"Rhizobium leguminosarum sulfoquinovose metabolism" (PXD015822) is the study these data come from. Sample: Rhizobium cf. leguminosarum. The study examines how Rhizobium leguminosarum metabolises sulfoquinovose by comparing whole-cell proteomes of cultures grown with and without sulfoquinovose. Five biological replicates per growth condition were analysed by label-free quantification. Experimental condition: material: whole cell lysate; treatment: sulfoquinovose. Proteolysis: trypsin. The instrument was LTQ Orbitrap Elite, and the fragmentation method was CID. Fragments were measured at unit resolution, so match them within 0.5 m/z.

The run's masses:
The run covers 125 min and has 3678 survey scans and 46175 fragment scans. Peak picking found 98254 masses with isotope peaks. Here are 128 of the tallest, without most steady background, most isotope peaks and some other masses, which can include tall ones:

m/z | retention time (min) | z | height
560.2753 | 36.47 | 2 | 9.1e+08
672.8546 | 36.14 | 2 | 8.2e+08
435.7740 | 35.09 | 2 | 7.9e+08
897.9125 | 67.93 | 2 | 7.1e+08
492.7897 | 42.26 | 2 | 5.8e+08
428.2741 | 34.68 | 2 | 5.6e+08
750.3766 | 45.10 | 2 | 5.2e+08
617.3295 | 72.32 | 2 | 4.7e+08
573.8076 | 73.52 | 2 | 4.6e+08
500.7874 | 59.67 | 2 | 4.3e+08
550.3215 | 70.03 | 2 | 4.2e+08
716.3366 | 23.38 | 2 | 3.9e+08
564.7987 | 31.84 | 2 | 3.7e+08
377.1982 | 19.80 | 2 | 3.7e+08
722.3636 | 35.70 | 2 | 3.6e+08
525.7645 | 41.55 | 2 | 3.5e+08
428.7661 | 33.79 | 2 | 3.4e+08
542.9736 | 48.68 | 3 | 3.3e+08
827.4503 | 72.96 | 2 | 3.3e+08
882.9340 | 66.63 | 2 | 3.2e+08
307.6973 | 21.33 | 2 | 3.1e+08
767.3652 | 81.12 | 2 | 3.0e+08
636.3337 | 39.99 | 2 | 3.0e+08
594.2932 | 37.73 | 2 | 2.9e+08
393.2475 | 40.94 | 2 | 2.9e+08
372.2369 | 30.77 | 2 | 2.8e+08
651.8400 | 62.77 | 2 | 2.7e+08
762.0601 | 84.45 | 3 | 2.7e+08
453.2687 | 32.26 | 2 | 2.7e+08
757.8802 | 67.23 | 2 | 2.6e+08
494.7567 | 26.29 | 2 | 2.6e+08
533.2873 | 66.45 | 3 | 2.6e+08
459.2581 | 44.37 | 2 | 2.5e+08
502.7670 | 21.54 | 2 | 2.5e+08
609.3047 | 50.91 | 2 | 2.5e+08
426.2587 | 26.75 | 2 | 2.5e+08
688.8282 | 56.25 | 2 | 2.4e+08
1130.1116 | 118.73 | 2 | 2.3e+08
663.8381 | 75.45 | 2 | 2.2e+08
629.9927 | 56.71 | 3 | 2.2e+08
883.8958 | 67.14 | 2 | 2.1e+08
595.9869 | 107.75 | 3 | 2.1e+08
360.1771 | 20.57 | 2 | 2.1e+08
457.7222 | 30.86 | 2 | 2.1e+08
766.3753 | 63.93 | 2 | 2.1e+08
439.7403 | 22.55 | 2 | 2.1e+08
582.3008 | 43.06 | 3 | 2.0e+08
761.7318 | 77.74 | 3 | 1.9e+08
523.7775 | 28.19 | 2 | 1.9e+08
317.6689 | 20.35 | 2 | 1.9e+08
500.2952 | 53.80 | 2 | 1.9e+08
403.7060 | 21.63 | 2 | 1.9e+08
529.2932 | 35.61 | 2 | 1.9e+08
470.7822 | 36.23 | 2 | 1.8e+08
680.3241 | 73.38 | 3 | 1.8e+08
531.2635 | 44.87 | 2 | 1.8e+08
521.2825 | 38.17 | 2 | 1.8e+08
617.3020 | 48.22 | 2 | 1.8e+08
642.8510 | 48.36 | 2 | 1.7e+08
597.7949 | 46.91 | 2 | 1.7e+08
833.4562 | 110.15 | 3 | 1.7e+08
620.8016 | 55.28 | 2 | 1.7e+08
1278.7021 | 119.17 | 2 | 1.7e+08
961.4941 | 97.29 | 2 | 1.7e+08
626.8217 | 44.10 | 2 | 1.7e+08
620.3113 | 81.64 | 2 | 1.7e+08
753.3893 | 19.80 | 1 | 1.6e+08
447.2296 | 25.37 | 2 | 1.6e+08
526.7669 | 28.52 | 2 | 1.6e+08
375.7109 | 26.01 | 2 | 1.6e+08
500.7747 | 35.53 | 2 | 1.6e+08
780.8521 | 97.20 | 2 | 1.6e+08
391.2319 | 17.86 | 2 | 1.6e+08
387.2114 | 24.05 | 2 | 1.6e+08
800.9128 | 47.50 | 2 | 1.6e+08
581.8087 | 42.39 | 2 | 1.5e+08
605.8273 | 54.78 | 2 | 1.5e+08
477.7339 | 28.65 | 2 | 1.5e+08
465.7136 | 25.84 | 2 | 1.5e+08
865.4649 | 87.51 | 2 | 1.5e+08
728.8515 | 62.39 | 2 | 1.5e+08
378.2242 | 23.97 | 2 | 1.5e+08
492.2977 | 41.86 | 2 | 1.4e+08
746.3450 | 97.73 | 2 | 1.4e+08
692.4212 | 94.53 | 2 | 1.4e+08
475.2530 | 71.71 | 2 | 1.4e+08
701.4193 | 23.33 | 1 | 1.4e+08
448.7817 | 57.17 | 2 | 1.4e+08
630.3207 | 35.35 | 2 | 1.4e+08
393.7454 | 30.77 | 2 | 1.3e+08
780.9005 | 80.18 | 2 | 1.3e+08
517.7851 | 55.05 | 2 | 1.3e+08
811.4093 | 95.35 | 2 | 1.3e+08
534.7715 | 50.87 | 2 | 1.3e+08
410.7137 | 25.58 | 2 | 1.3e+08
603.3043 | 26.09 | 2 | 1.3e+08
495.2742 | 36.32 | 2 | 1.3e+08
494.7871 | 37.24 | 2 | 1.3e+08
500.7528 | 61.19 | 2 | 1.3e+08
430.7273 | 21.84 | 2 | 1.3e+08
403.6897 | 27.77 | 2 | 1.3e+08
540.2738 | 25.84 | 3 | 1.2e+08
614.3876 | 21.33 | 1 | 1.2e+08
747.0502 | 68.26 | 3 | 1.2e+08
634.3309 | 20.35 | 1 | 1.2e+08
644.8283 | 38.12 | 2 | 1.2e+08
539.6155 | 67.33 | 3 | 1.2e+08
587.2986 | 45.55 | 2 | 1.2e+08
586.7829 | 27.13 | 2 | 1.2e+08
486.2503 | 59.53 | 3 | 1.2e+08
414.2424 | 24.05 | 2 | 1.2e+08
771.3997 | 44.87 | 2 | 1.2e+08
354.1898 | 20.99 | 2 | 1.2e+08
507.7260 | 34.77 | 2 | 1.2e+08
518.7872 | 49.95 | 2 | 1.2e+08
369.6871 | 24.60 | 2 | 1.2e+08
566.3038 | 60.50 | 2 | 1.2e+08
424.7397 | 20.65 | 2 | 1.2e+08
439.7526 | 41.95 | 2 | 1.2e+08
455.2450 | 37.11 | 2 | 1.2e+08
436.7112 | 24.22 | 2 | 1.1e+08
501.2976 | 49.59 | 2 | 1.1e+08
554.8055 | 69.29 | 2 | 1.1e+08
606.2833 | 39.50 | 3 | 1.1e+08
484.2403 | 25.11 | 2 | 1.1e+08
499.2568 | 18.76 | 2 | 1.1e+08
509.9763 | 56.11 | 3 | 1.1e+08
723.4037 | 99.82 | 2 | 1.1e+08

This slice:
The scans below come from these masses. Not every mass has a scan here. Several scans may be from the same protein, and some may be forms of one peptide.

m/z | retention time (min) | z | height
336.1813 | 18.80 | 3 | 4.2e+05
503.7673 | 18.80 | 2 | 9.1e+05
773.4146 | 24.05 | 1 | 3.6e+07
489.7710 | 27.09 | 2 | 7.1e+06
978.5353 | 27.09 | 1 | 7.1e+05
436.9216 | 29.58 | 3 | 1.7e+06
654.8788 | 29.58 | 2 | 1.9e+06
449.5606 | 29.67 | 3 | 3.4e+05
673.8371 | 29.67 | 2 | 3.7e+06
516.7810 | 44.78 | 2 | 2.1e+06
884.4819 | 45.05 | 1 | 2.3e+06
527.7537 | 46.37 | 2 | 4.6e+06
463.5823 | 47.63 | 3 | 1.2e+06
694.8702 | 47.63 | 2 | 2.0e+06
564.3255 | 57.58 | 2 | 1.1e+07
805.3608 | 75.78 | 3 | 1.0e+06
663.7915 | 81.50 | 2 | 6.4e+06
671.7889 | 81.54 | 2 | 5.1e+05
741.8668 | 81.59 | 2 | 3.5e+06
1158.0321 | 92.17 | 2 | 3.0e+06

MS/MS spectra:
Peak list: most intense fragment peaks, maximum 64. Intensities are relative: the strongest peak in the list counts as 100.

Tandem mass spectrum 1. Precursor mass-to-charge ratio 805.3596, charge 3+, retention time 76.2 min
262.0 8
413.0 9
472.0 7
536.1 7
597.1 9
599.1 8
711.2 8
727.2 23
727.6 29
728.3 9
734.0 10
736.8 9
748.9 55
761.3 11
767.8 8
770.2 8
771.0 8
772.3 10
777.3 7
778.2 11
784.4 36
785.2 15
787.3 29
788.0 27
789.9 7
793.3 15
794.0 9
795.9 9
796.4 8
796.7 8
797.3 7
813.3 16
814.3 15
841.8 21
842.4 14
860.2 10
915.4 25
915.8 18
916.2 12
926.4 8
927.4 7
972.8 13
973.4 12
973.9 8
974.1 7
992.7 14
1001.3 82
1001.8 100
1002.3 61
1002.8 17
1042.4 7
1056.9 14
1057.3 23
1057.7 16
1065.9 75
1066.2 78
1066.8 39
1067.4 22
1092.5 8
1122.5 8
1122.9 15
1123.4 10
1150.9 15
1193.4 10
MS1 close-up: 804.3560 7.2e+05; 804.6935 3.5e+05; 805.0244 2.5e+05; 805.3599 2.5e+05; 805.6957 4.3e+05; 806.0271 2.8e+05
Sequence: LGIEGDFDNPYTTMNFHAESR - very strong
From: Isoleucine--tRNA ligase (ileS, A0A7Y2RAQ8, Rhizobium laguerreae)
Labelled peaks: 262.0 (y2), 599.1 (y5), 711.2 (y18+++), 727.6 (y12++), 748.9 (y19+++), 767.8 (y20+++), 778.2 (b14++), 784.4 (y13++), 841.8 (y14++), 860.2 (y7), 915.4 (y15++), 972.8 (y16++), 1001.8 (y17++), 1066.2 (y18++), 1092.5 (y9), 1122.9 (y19++), 1150.9 (y20++), 1193.4 (y10)

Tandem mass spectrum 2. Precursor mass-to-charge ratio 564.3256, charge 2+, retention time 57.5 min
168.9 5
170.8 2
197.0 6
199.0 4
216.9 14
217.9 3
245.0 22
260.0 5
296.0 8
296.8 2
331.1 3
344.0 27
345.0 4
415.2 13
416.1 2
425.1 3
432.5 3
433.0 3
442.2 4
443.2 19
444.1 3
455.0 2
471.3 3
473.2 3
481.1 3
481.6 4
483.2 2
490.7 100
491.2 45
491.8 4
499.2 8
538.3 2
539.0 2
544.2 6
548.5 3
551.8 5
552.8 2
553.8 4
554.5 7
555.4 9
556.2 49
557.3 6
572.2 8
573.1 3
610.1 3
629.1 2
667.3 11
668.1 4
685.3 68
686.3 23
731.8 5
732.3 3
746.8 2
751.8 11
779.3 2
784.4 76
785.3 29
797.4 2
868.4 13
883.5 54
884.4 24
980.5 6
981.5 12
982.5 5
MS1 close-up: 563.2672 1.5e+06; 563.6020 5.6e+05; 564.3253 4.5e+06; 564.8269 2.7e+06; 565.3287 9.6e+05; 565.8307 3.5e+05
Sequence: FPVVEGPAALK - very strong
From: Isoleucine--tRNA ligase (ileS, A0A7Y2RAQ8, Rhizobium laguerreae)
Labelled peaks: 216.9 (a2), 245.0 (b2), 260.0 (y2), 331.1 (y3), 344.0 (b3), 415.2 (a4), 425.1 (b4-H2O), 442.2 (y9++), 443.2 (b4), 444.1 (b4 M+1), 490.7 (y10++), 499.2 (y5), 538.3 (y6-H2O), 555.4 (prec-H2O++), 556.2 (y6), 557.3 (y6 M+1), 572.2 (b5), 573.1 (b5 M+1), 629.1 (b6), 667.3 (y7-H2O), 668.1 (y7-H2O M+1), 685.3 (y7), 686.3 (y7 M+1), 779.3 (b8-H2O), 784.4 (y8), 785.3 (y8 M+1), 797.4 (b8), 868.4 (b9), 883.5 (y9), 884.4 (y9 M+1), 980.5 (y10), 981.5 (b10), 982.5 (b10 M+1)

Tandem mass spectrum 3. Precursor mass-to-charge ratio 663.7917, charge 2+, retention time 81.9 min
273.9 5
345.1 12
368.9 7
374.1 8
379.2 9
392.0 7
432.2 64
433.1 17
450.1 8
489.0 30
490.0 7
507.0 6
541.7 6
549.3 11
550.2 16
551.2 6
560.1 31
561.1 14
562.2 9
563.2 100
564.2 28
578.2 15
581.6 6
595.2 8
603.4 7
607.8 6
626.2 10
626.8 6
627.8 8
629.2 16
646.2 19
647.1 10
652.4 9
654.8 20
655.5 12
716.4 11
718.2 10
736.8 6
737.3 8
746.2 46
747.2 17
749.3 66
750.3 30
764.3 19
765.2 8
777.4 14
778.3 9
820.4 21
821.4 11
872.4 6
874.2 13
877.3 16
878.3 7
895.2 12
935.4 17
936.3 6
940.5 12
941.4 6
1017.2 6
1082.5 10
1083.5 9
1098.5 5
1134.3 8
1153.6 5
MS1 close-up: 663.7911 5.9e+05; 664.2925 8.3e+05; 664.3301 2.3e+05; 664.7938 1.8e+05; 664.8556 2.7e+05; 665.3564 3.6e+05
Sequence: EDFDAWMSAVR - very strong
From: Isoleucine--tRNA ligase (ileS, A0A7Y2RAQ8, Rhizobium laguerreae)
Labelled peaks: 345.1 (y3), 374.1 (b3-H2O), 392.0 (b3), 432.2 (y4), 433.1 (y4 M+1), 489.0 (b4-H2O), 490.0 (b4-H2O M+1), 507.0 (b4), 541.7 (y9++), 550.2 (a5), 560.1 (b5-H2O), 561.1 (b5-H2O M+1), 563.2 (y5), 564.2 (y5 M+1), 578.2 (b5), 654.8 (prec-H2O++), 746.2 (b6-H2O), 747.2 (b6-H2O M+1), 749.3 (y6), 750.3 (y6 M+1), 764.3 (b6), 765.2 (b6 M+1), 820.4 (y7), 821.4 (y7 M+1), 877.3 (b7-H2O), 895.2 (b7), 935.4 (y8), 936.3 (y8 M+1), 1082.5 (y9), 1134.3 (b10-H2O)

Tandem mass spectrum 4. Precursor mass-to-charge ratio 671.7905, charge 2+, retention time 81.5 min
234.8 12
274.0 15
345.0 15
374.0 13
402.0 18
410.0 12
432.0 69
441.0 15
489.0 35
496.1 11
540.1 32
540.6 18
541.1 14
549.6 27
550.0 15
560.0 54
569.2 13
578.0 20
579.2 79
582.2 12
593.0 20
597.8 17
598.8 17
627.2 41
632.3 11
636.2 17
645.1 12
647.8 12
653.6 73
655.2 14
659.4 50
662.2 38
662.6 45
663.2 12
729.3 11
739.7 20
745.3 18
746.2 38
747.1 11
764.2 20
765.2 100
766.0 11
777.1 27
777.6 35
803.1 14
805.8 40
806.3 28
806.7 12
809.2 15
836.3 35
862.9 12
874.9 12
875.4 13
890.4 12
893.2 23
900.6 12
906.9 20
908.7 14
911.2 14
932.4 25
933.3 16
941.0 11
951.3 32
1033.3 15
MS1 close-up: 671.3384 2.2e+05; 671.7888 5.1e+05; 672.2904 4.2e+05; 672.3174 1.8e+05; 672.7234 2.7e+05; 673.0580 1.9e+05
Relative to scan 3, this peptide measures about 16.00 Da heavier. The peaks in common include scan 3's b5, b6, y3 and y4. Moved by the same mass: that scan's b7 to 911.2, y5 to 579.2, y6 to 765.2, y7 to 836.3, y8 to 951.3.
Sequence: EDFDAWM[Oxidation]SAVR - very strong
From: Isoleucine--tRNA ligase (ileS, A0A7Y2RAQ8, Rhizobium laguerreae)
Labelled peaks: 274.0 (y2), 345.0 (y3), 374.0 (b3-H2O), 432.0 (y4), 489.0 (b4-H2O), 549.6 (y9++), 560.0 (b5-H2O), 578.0 (b5), 579.2 (y5), 662.6 (prec-H2O++), 764.2 (b6), 765.2 (y6), 766.0 (y6 M+1), 836.3 (y7), 893.2 (b7-H2O), 911.2 (b7), 951.3 (y8)

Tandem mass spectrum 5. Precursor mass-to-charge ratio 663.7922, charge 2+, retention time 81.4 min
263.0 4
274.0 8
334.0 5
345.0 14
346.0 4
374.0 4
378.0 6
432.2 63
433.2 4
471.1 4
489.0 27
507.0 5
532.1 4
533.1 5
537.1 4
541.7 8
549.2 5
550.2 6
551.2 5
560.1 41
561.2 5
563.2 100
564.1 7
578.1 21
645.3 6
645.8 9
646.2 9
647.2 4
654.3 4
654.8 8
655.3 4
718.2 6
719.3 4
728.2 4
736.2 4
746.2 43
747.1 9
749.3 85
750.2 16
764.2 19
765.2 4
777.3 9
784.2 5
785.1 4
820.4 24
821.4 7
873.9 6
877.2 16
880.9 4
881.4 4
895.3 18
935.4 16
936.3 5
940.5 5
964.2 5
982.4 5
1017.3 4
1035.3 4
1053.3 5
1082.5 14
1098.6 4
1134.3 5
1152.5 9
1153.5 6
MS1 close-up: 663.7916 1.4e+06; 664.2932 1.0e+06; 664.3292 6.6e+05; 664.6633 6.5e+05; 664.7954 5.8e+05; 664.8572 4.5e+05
Same precursor as scan 3. Recurring here: that scan's y3, y4, y5, y6, y7, y8, y9 and y9++.
Sequence: EDFDAWMSAVR - very strong
From: Isoleucine--tRNA ligase (ileS, A0A7Y2RAQ8, Rhizobium laguerreae)
Labelled peaks: 274.0 (y2), 345.0 (y3), 374.0 (b3-H2O), 432.2 (y4), 433.2 (y4 M+1), 489.0 (b4-H2O), 507.0 (b4), 541.7 (y9++), 550.2 (a5), 560.1 (b5-H2O), 561.2 (b5-H2O M+1), 563.2 (y5), 564.1 (y5 M+1), 578.1 (b5), 654.8 (prec-H2O++), 736.2 (a6), 746.2 (b6-H2O), 747.1 (b6-H2O M+1), 749.3 (y6), 750.2 (y6 M+1), 764.2 (b6), 765.2 (b6 M+1), 820.4 (y7), 821.4 (y7 M+1), 877.2 (b7-H2O), 895.3 (b7), 935.4 (y8), 936.3 (y8 M+1), 964.2 (b8-H2O), 982.4 (b8), 1035.3 (b9-H2O), 1053.3 (b9), 1082.5 (y9), 1134.3 (b10-H2O), 1152.5 (b10), 1153.5 (b10 M+1)

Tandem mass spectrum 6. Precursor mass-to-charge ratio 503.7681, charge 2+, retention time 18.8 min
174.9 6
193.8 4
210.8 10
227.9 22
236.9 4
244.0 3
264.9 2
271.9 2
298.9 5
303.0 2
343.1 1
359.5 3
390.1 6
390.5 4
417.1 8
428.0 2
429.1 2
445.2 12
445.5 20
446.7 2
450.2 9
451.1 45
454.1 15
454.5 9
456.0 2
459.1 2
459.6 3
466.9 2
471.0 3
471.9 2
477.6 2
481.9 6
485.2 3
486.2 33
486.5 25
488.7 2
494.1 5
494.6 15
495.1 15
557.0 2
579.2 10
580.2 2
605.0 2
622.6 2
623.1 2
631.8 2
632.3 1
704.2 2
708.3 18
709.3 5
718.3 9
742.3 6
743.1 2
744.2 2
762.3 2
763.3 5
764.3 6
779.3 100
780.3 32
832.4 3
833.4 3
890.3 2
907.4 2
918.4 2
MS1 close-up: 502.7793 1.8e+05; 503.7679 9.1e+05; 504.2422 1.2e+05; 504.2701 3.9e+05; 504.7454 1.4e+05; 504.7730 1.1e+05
Sequence: VQAEEFKR - very strong
From: Isoleucine--tRNA ligase (ileS, A0A7Y2RAQ8, Rhizobium laguerreae)
Labelled peaks: 174.9 (y1), 210.8 (b2-NH3), 227.9 (b2), 298.9 (b3), 390.1 (y6++), 428.0 (b4), 445.2 (y7-H2O++), 450.2 (y3), 454.1 (y7++), 494.6 (prec-H2O++), 579.2 (y4), 580.2 (y4 M+1), 704.2 (b6), 708.3 (y5), 709.3 (y5 M+1), 779.3 (y6), 780.3 (y6 M+1), 832.4 (b7), 907.4 (y7)

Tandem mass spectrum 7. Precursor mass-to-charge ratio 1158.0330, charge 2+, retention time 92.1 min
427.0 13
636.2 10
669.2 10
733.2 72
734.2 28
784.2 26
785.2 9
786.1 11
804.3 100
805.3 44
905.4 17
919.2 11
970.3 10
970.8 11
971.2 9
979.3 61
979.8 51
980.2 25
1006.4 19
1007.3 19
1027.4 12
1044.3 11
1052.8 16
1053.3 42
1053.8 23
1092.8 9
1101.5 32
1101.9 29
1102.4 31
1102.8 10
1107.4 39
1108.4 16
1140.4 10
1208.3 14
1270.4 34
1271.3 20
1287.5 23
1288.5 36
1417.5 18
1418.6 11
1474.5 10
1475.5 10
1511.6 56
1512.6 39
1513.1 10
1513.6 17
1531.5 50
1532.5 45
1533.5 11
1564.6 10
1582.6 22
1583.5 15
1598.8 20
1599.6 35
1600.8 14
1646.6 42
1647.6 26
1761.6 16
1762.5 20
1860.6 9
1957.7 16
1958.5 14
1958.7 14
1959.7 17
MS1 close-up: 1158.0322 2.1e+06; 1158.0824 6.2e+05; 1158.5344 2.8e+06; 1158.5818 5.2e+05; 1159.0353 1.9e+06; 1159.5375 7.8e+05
Sequence: IPFPVDDGGFYTSDAPGFEGAR - very strong
From: Isoleucine--tRNA ligase (ileS, A0A7Y2RAQ8, Rhizobium laguerreae)
Labelled peaks: 636.2 (y6), 669.2 (b6), 733.2 (y7), 734.2 (y7 M+1), 784.2 (b7), 785.2 (b7 M+1), 804.3 (y8), 805.3 (y8 M+1), 919.2 (y9), 970.3 (y19-H2O++), 979.3 (y19++), 1006.4 (y10), 1027.4 (b10-H2O), 1053.3 (y20++), 1101.5 (y21++), 1107.4 (y11), 1108.4 (y11 M+1), 1270.4 (y12), 1271.3 (y12 M+1), 1417.5 (y13), 1418.6 (y13 M+1), 1474.5 (y14), 1475.5 (y14 M+1), 1511.6 (b14), 1512.6 (b14 M+1), 1531.5 (y15), 1532.5 (y15 M+1), 1564.6 (b15-H2O), 1582.6 (b15), 1583.5 (b15 M+1), 1646.6 (y16), 1647.6 (y16 M+1), 1761.6 (y17), 1762.5 (y17 M+1), 1860.6 (y18), 1957.7 (y19)

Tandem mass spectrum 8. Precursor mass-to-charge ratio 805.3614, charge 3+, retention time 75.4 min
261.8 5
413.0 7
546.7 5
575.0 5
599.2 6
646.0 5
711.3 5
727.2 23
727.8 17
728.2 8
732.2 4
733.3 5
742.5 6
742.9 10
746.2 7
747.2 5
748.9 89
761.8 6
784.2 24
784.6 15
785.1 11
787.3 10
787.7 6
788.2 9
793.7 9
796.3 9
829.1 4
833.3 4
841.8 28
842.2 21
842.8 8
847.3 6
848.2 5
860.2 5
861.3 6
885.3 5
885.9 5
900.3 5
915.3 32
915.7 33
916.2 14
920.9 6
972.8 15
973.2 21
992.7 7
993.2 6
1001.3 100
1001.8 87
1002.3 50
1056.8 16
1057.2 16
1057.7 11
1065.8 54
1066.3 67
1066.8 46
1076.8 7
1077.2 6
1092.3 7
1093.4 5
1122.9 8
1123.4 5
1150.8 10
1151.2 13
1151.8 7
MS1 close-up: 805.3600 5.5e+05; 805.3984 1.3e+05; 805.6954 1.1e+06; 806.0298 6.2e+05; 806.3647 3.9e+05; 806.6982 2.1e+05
Same precursor as scan 1. Recurring here: that scan's y13++, y14++, y15++, y16++, y17++, y18++, y19+++ and y20++.
Sequence: LGIEGDFDNPYTTMNFHAESR - very strong
From: Isoleucine--tRNA ligase (ileS, A0A7Y2RAQ8, Rhizobium laguerreae)
Labelled peaks: 599.2 (y5), 727.2 (y12++), 732.2 (b7), 746.2 (y6), 748.9 (y19+++), 784.2 (y13++), 841.8 (y14++), 847.3 (b8), 915.7 (y15++), 973.2 (y16++), 1001.3 (y17++), 1057.2 (y18-H2O++), 1066.3 (y18++), 1077.2 (b19++), 1092.3 (y9), 1093.4 (y9 M+1), 1151.2 (y20++)

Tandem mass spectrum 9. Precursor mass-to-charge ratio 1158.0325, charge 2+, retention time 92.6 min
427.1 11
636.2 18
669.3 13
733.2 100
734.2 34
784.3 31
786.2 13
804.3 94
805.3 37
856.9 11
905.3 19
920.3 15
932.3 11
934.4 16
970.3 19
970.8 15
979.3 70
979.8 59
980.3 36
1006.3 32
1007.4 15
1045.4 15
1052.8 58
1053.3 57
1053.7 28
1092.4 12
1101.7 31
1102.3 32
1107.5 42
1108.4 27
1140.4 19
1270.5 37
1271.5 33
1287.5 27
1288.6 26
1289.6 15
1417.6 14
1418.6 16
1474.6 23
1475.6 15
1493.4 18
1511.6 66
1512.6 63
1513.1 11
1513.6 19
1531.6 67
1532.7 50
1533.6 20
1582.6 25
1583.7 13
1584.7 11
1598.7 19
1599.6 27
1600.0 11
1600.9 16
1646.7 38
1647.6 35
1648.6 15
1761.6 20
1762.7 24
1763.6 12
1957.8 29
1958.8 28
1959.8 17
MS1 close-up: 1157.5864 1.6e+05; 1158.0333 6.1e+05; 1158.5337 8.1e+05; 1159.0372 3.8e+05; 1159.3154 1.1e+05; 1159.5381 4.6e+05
Same precursor as scan 7. Recurring here: that scan's y14, y15, y16, y17, y19, y19++, y20++ and y21++.
Sequence: IPFPVDDGGFYTSDAPGFEGAR - very strong
From: Isoleucine--tRNA ligase (ileS, A0A7Y2RAQ8, Rhizobium laguerreae)
Labelled peaks: 636.2 (y6), 669.3 (b6), 733.2 (y7), 734.2 (y7 M+1), 784.3 (b7), 786.2 (y8-H2O), 804.3 (y8), 805.3 (y8 M+1), 979.3 (y19++), 1006.3 (y10), 1007.4 (y10 M+1), 1045.4 (b10), 1052.8 (y20++), 1101.7 (y21++), 1107.5 (y11), 1108.4 (y11 M+1), 1270.5 (y12), 1271.5 (y12 M+1), 1417.6 (y13), 1418.6 (y13 M+1), 1474.6 (y14), 1475.6 (y14 M+1), 1511.6 (b14), 1512.6 (b14 M+1), 1531.6 (y15), 1532.7 (y15 M+1), 1582.6 (b15), 1583.7 (b15 M+1), 1646.7 (y16), 1647.6 (y16 M+1), 1761.6 (y17), 1762.7 (y17 M+1), 1957.8 (y19), 1958.8 (y19 M+1)

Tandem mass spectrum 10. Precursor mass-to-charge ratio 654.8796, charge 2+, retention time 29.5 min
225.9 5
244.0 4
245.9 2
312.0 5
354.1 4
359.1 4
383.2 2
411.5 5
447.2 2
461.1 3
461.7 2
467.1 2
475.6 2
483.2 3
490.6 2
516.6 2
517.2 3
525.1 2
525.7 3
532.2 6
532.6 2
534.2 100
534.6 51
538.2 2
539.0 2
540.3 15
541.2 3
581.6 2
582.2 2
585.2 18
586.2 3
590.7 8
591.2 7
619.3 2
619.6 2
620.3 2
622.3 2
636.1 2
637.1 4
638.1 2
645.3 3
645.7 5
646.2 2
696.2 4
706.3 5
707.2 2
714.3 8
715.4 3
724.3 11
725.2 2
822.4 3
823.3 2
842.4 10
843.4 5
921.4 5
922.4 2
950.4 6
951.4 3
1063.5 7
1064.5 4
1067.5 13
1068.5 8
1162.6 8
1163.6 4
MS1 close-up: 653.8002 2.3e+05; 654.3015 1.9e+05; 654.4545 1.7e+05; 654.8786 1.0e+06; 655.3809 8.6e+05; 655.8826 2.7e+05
Sequence: AGLPQKEPELVK - very strong
From: Isoleucine--tRNA ligase (ileS, A0A7Y2RAQ8, Rhizobium laguerreae)
Labelled peaks: 359.1 (y3), 534.2 (y9++), 585.2 (y5), 586.2 (y5 M+1), 590.7 (y10++), 706.3 (b7-H2O), 714.3 (y6), 715.4 (y6 M+1), 724.3 (b7), 725.2 (b7 M+1), 842.4 (y7), 843.4 (y7 M+1), 950.4 (b9), 951.4 (b9 M+1), 1063.5 (b10), 1064.5 (b10 M+1), 1067.5 (y9), 1068.5 (y9 M+1), 1162.6 (b11 or y10-H2O)

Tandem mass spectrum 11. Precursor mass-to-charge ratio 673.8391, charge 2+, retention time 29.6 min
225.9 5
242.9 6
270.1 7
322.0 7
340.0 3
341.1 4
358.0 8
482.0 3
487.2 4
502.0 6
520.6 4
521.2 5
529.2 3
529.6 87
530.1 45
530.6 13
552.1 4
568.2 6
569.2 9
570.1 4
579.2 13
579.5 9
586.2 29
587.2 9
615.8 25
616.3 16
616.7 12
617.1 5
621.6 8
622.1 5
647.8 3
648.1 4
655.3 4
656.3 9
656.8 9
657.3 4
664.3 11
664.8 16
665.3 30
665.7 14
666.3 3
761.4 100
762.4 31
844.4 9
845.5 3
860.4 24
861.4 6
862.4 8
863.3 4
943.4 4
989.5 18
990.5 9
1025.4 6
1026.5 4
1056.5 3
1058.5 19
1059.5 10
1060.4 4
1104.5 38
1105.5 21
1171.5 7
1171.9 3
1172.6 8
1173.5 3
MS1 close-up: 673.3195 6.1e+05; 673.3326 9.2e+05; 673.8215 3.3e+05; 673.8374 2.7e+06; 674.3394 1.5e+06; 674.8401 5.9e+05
Sequence: NKDEVPVNEFR - very strong
From: Isoleucine--tRNA ligase (ileS, A0A7Y2RAQ8, Rhizobium laguerreae)
Labelled peaks: 322.0 (y2), 341.1 (b3-NH3), 358.0 (b3), 487.2 (b4), 568.2 (b5-H2O), 569.2 (b5-NH3), 570.1 (b5-NH3 M+1), 586.2 (b5), 587.2 (b5 M+1), 655.3 (a6), 664.3 (y5), 664.8 (prec-H2O++), 761.4 (y6), 762.4 (y6 M+1), 860.4 (y7), 861.4 (y7 M+1), 989.5 (y8), 990.5 (y8 M+1), 1025.4 (b9), 1026.5 (b9 M+1), 1104.5 (y9), 1105.5 (y9 M+1), 1172.6 (b10), 1173.5 (b10 M+1)

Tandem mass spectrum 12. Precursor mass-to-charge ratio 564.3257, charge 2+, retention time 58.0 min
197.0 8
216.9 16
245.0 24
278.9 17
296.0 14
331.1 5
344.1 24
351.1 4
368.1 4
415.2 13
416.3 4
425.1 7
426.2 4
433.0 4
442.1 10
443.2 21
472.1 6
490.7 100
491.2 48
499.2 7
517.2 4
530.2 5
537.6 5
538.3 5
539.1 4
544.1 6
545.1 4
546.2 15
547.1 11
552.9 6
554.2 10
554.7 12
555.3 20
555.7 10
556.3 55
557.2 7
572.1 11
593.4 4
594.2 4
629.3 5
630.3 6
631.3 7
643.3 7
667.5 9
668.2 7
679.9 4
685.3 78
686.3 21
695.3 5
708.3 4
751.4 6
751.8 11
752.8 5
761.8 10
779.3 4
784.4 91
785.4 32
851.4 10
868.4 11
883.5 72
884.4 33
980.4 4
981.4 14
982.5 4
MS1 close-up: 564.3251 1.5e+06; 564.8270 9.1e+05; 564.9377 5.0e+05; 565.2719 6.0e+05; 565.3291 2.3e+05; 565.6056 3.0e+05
The same precursor as scan 2. Shared peaks include that scan's y5, y6, y7, y8, y9, y9++, y10 and y10++.
Sequence: FPVVEGPAALK - very strong
From: Isoleucine--tRNA ligase (ileS, A0A7Y2RAQ8, Rhizobium laguerreae)
Labelled peaks: 245.0 (b2), 278.9 (y6++), 331.1 (y3), 344.1 (b3), 415.2 (a4), 425.1 (b4-H2O), 442.1 (y9++), 443.2 (b4), 490.7 (y10++), 499.2 (y5), 554.2 (b5-H2O), 555.3 (prec-H2O++), 556.3 (y6), 557.2 (y6 M+1), 572.1 (b5), 629.3 (b6), 668.2 (y7-NH3), 685.3 (y7), 686.3 (y7 M+1), 708.3 (b7-H2O), 779.3 (b8-H2O), 784.4 (y8), 785.4 (y8 M+1), 868.4 (b9), 883.5 (y9), 884.4 (y9 M+1), 980.4 (y10), 981.4 (b10), 982.5 (b10 M+1)

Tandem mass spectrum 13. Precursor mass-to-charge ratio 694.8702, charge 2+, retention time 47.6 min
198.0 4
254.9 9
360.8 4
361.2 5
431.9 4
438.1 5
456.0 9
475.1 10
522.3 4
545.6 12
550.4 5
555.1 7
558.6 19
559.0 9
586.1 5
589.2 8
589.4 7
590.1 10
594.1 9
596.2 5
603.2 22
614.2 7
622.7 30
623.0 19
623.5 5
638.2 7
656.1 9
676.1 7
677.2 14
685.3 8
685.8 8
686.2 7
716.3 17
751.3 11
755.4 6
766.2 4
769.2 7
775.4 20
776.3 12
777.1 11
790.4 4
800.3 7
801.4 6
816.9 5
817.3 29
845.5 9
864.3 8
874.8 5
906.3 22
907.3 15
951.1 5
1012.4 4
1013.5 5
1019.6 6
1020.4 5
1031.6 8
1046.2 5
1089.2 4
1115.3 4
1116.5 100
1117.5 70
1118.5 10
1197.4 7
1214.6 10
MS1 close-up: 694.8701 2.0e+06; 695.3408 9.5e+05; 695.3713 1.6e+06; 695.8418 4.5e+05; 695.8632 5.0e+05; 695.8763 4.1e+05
Sequence: GSKPIMWSVVER - very strong
From: Isoleucine--tRNA ligase (ileS, A0A7Y2RAQ8, Rhizobium laguerreae)
Labelled peaks: 254.9 (b3-H2O), 558.6 (y9++), 589.2 (y5), 596.2 (b6-H2O), 614.2 (b6), 622.7 (y10++), 685.8 (prec-H2O++), 775.4 (y6), 776.3 (y6 M+1), 800.3 (b7), 906.3 (y7), 907.3 (y7 M+1), 1019.6 (y8), 1116.5 (y9), 1117.5 (y9 M+1), 1197.4 (b11-NH3), 1214.6 (b11)

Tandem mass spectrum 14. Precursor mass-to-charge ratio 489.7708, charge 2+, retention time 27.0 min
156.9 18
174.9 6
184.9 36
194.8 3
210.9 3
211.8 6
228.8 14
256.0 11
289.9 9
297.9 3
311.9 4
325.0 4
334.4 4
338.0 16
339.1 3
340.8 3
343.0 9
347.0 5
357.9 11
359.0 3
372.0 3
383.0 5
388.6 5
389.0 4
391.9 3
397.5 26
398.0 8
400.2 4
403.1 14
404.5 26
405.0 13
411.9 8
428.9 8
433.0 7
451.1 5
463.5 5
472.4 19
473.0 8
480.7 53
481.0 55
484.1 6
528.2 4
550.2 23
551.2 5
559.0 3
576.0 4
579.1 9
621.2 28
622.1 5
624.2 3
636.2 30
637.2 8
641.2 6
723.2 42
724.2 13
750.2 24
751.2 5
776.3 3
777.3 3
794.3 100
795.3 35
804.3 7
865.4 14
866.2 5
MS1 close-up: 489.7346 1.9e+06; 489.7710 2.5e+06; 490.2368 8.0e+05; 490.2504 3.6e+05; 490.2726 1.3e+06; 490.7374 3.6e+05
Sequence: IAASGQLYR - very strong
From: Isoleucine--tRNA ligase (ileS, A0A7Y2RAQ8, Rhizobium laguerreae)
Labelled peaks: 156.9 (y1-H2O or a2), 174.9 (y1), 184.9 (b2), 256.0 (b3), 289.9 (y4++), 325.0 (b4-H2O), 338.0 (y2), 343.0 (b4), 397.5 (y7++), 400.2 (b5), 451.1 (y3), 481.0 (prec-H2O++), 528.2 (b6), 579.1 (y4), 624.2 (b7-NH3), 636.2 (y5), 637.2 (y5 M+1), 641.2 (b7), 723.2 (y6), 724.2 (y6 M+1), 777.3 (y7-NH3), 794.3 (y7), 795.3 (y7 M+1), 804.3 (b8), 865.4 (y8), 866.2 (y8 M+1)

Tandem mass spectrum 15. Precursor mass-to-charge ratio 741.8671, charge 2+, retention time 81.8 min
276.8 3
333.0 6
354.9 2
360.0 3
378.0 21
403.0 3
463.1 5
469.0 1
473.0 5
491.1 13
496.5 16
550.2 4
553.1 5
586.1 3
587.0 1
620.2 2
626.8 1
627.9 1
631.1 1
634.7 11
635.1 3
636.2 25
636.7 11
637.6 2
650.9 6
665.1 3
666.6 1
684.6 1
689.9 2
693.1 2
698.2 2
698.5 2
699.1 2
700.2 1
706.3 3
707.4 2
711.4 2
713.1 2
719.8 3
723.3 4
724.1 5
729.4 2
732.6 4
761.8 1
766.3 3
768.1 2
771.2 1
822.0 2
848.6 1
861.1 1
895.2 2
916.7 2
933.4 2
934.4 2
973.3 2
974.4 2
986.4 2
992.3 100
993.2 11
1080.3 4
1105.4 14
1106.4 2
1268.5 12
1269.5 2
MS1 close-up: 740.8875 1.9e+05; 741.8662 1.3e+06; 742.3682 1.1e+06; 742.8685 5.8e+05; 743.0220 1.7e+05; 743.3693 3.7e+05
Sequence: TLYLPETDFPMR - very strong
From: Isoleucine--tRNA ligase (ileS, A0A7Y2RAQ8, Rhizobium laguerreae)
Labelled peaks: 360.0 (b3-H2O), 378.0 (b3), 403.0 (y3), 463.1 (a4), 473.0 (b4-H2O), 491.1 (b4), 496.5 (y8++), 550.2 (y4), 553.1 (y9++), 634.7 (y10++), 665.1 (y5), 895.2 (y7), 933.4 (b8), 934.4 (b8 M+1), 992.3 (y8), 993.2 (y8 M+1), 1080.3 (b9), 1105.4 (y9), 1106.4 (y9 M+1), 1268.5 (y10), 1269.5 (y10 M+1)

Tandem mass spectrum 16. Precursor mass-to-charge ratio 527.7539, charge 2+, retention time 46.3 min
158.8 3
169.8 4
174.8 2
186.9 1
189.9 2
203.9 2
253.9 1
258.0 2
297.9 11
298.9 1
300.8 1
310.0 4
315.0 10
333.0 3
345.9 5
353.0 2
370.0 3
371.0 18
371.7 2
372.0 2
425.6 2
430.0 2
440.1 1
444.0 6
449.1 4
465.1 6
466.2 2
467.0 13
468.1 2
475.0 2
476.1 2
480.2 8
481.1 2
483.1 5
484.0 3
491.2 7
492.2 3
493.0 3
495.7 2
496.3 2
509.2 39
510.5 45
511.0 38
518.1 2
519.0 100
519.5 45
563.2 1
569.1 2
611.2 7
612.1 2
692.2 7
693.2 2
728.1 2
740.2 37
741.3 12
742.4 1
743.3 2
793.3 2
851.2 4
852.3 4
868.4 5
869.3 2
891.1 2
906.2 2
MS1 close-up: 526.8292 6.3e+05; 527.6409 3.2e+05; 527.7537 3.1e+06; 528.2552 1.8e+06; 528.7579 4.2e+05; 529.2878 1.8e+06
Sequence: WQEMGLYK - weak
From: Isoleucine--tRNA ligase (ileS, A0A7Y2RAQ8, Rhizobium laguerreae), if the peptide is right
Labelled peaks: 297.9 (b2-NH3), 310.0 (y2), 315.0 (b2), 371.0 (y6++), 444.0 (b3), 480.2 (y4), 481.1 (y4 M+1), 519.0 (prec-H2O++), 519.5 (prec-NH3++), 611.2 (y5), 612.1 (y5 M+1), 740.2 (y6), 741.3 (y6 M+1), 851.2 (y7-NH3), 868.4 (y7), 869.3 (y7 M+1)

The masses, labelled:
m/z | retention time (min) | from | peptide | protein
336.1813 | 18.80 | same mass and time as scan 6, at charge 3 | VQAEEFKR | ileS
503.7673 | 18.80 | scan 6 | VQAEEFKR | ileS
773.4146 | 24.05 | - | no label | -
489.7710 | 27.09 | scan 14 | IAASGQLYR | ileS
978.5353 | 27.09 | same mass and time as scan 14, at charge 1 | IAASGQLYR | ileS
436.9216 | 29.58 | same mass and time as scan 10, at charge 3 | AGLPQKEPELVK | ileS
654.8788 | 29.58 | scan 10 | AGLPQKEPELVK | ileS
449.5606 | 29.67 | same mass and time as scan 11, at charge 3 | NKDEVPVNEFR | ileS
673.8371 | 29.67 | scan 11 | NKDEVPVNEFR | ileS
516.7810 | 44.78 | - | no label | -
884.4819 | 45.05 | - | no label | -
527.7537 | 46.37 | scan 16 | WQEMGLYK (uncertain) | ileS, if the peptide is right
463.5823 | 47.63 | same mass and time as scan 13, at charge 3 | GSKPIMWSVVER | ileS
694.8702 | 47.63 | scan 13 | GSKPIMWSVVER | ileS
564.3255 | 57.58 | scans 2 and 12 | FPVVEGPAALK | ileS
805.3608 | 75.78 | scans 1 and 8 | LGIEGDFDNPYTTMNFHAESR | ileS
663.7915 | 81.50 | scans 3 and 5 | EDFDAWMSAVR | ileS
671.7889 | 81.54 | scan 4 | EDFDAWM[Oxidation]SAVR | ileS
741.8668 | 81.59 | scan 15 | TLYLPETDFPMR | ileS
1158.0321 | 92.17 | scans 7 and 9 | IPFPVDDGGFYTSDAPGFEGAR | ileS

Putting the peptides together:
- Scans 1, 2, 3, 4, 5, 6, 7, 8, 9, 10, 11, 12, 13, 14 and 15: 10 peptides of Isoleucine--tRNA ligase (ileS, A0A7Y2RAQ8, Rhizobium laguerreae). These scans cover residues 13-36, 122-132, 145-173, 181-201, 223-233, 356-366 and 377-398 of its 963 residues. Scan 16 may belong here too.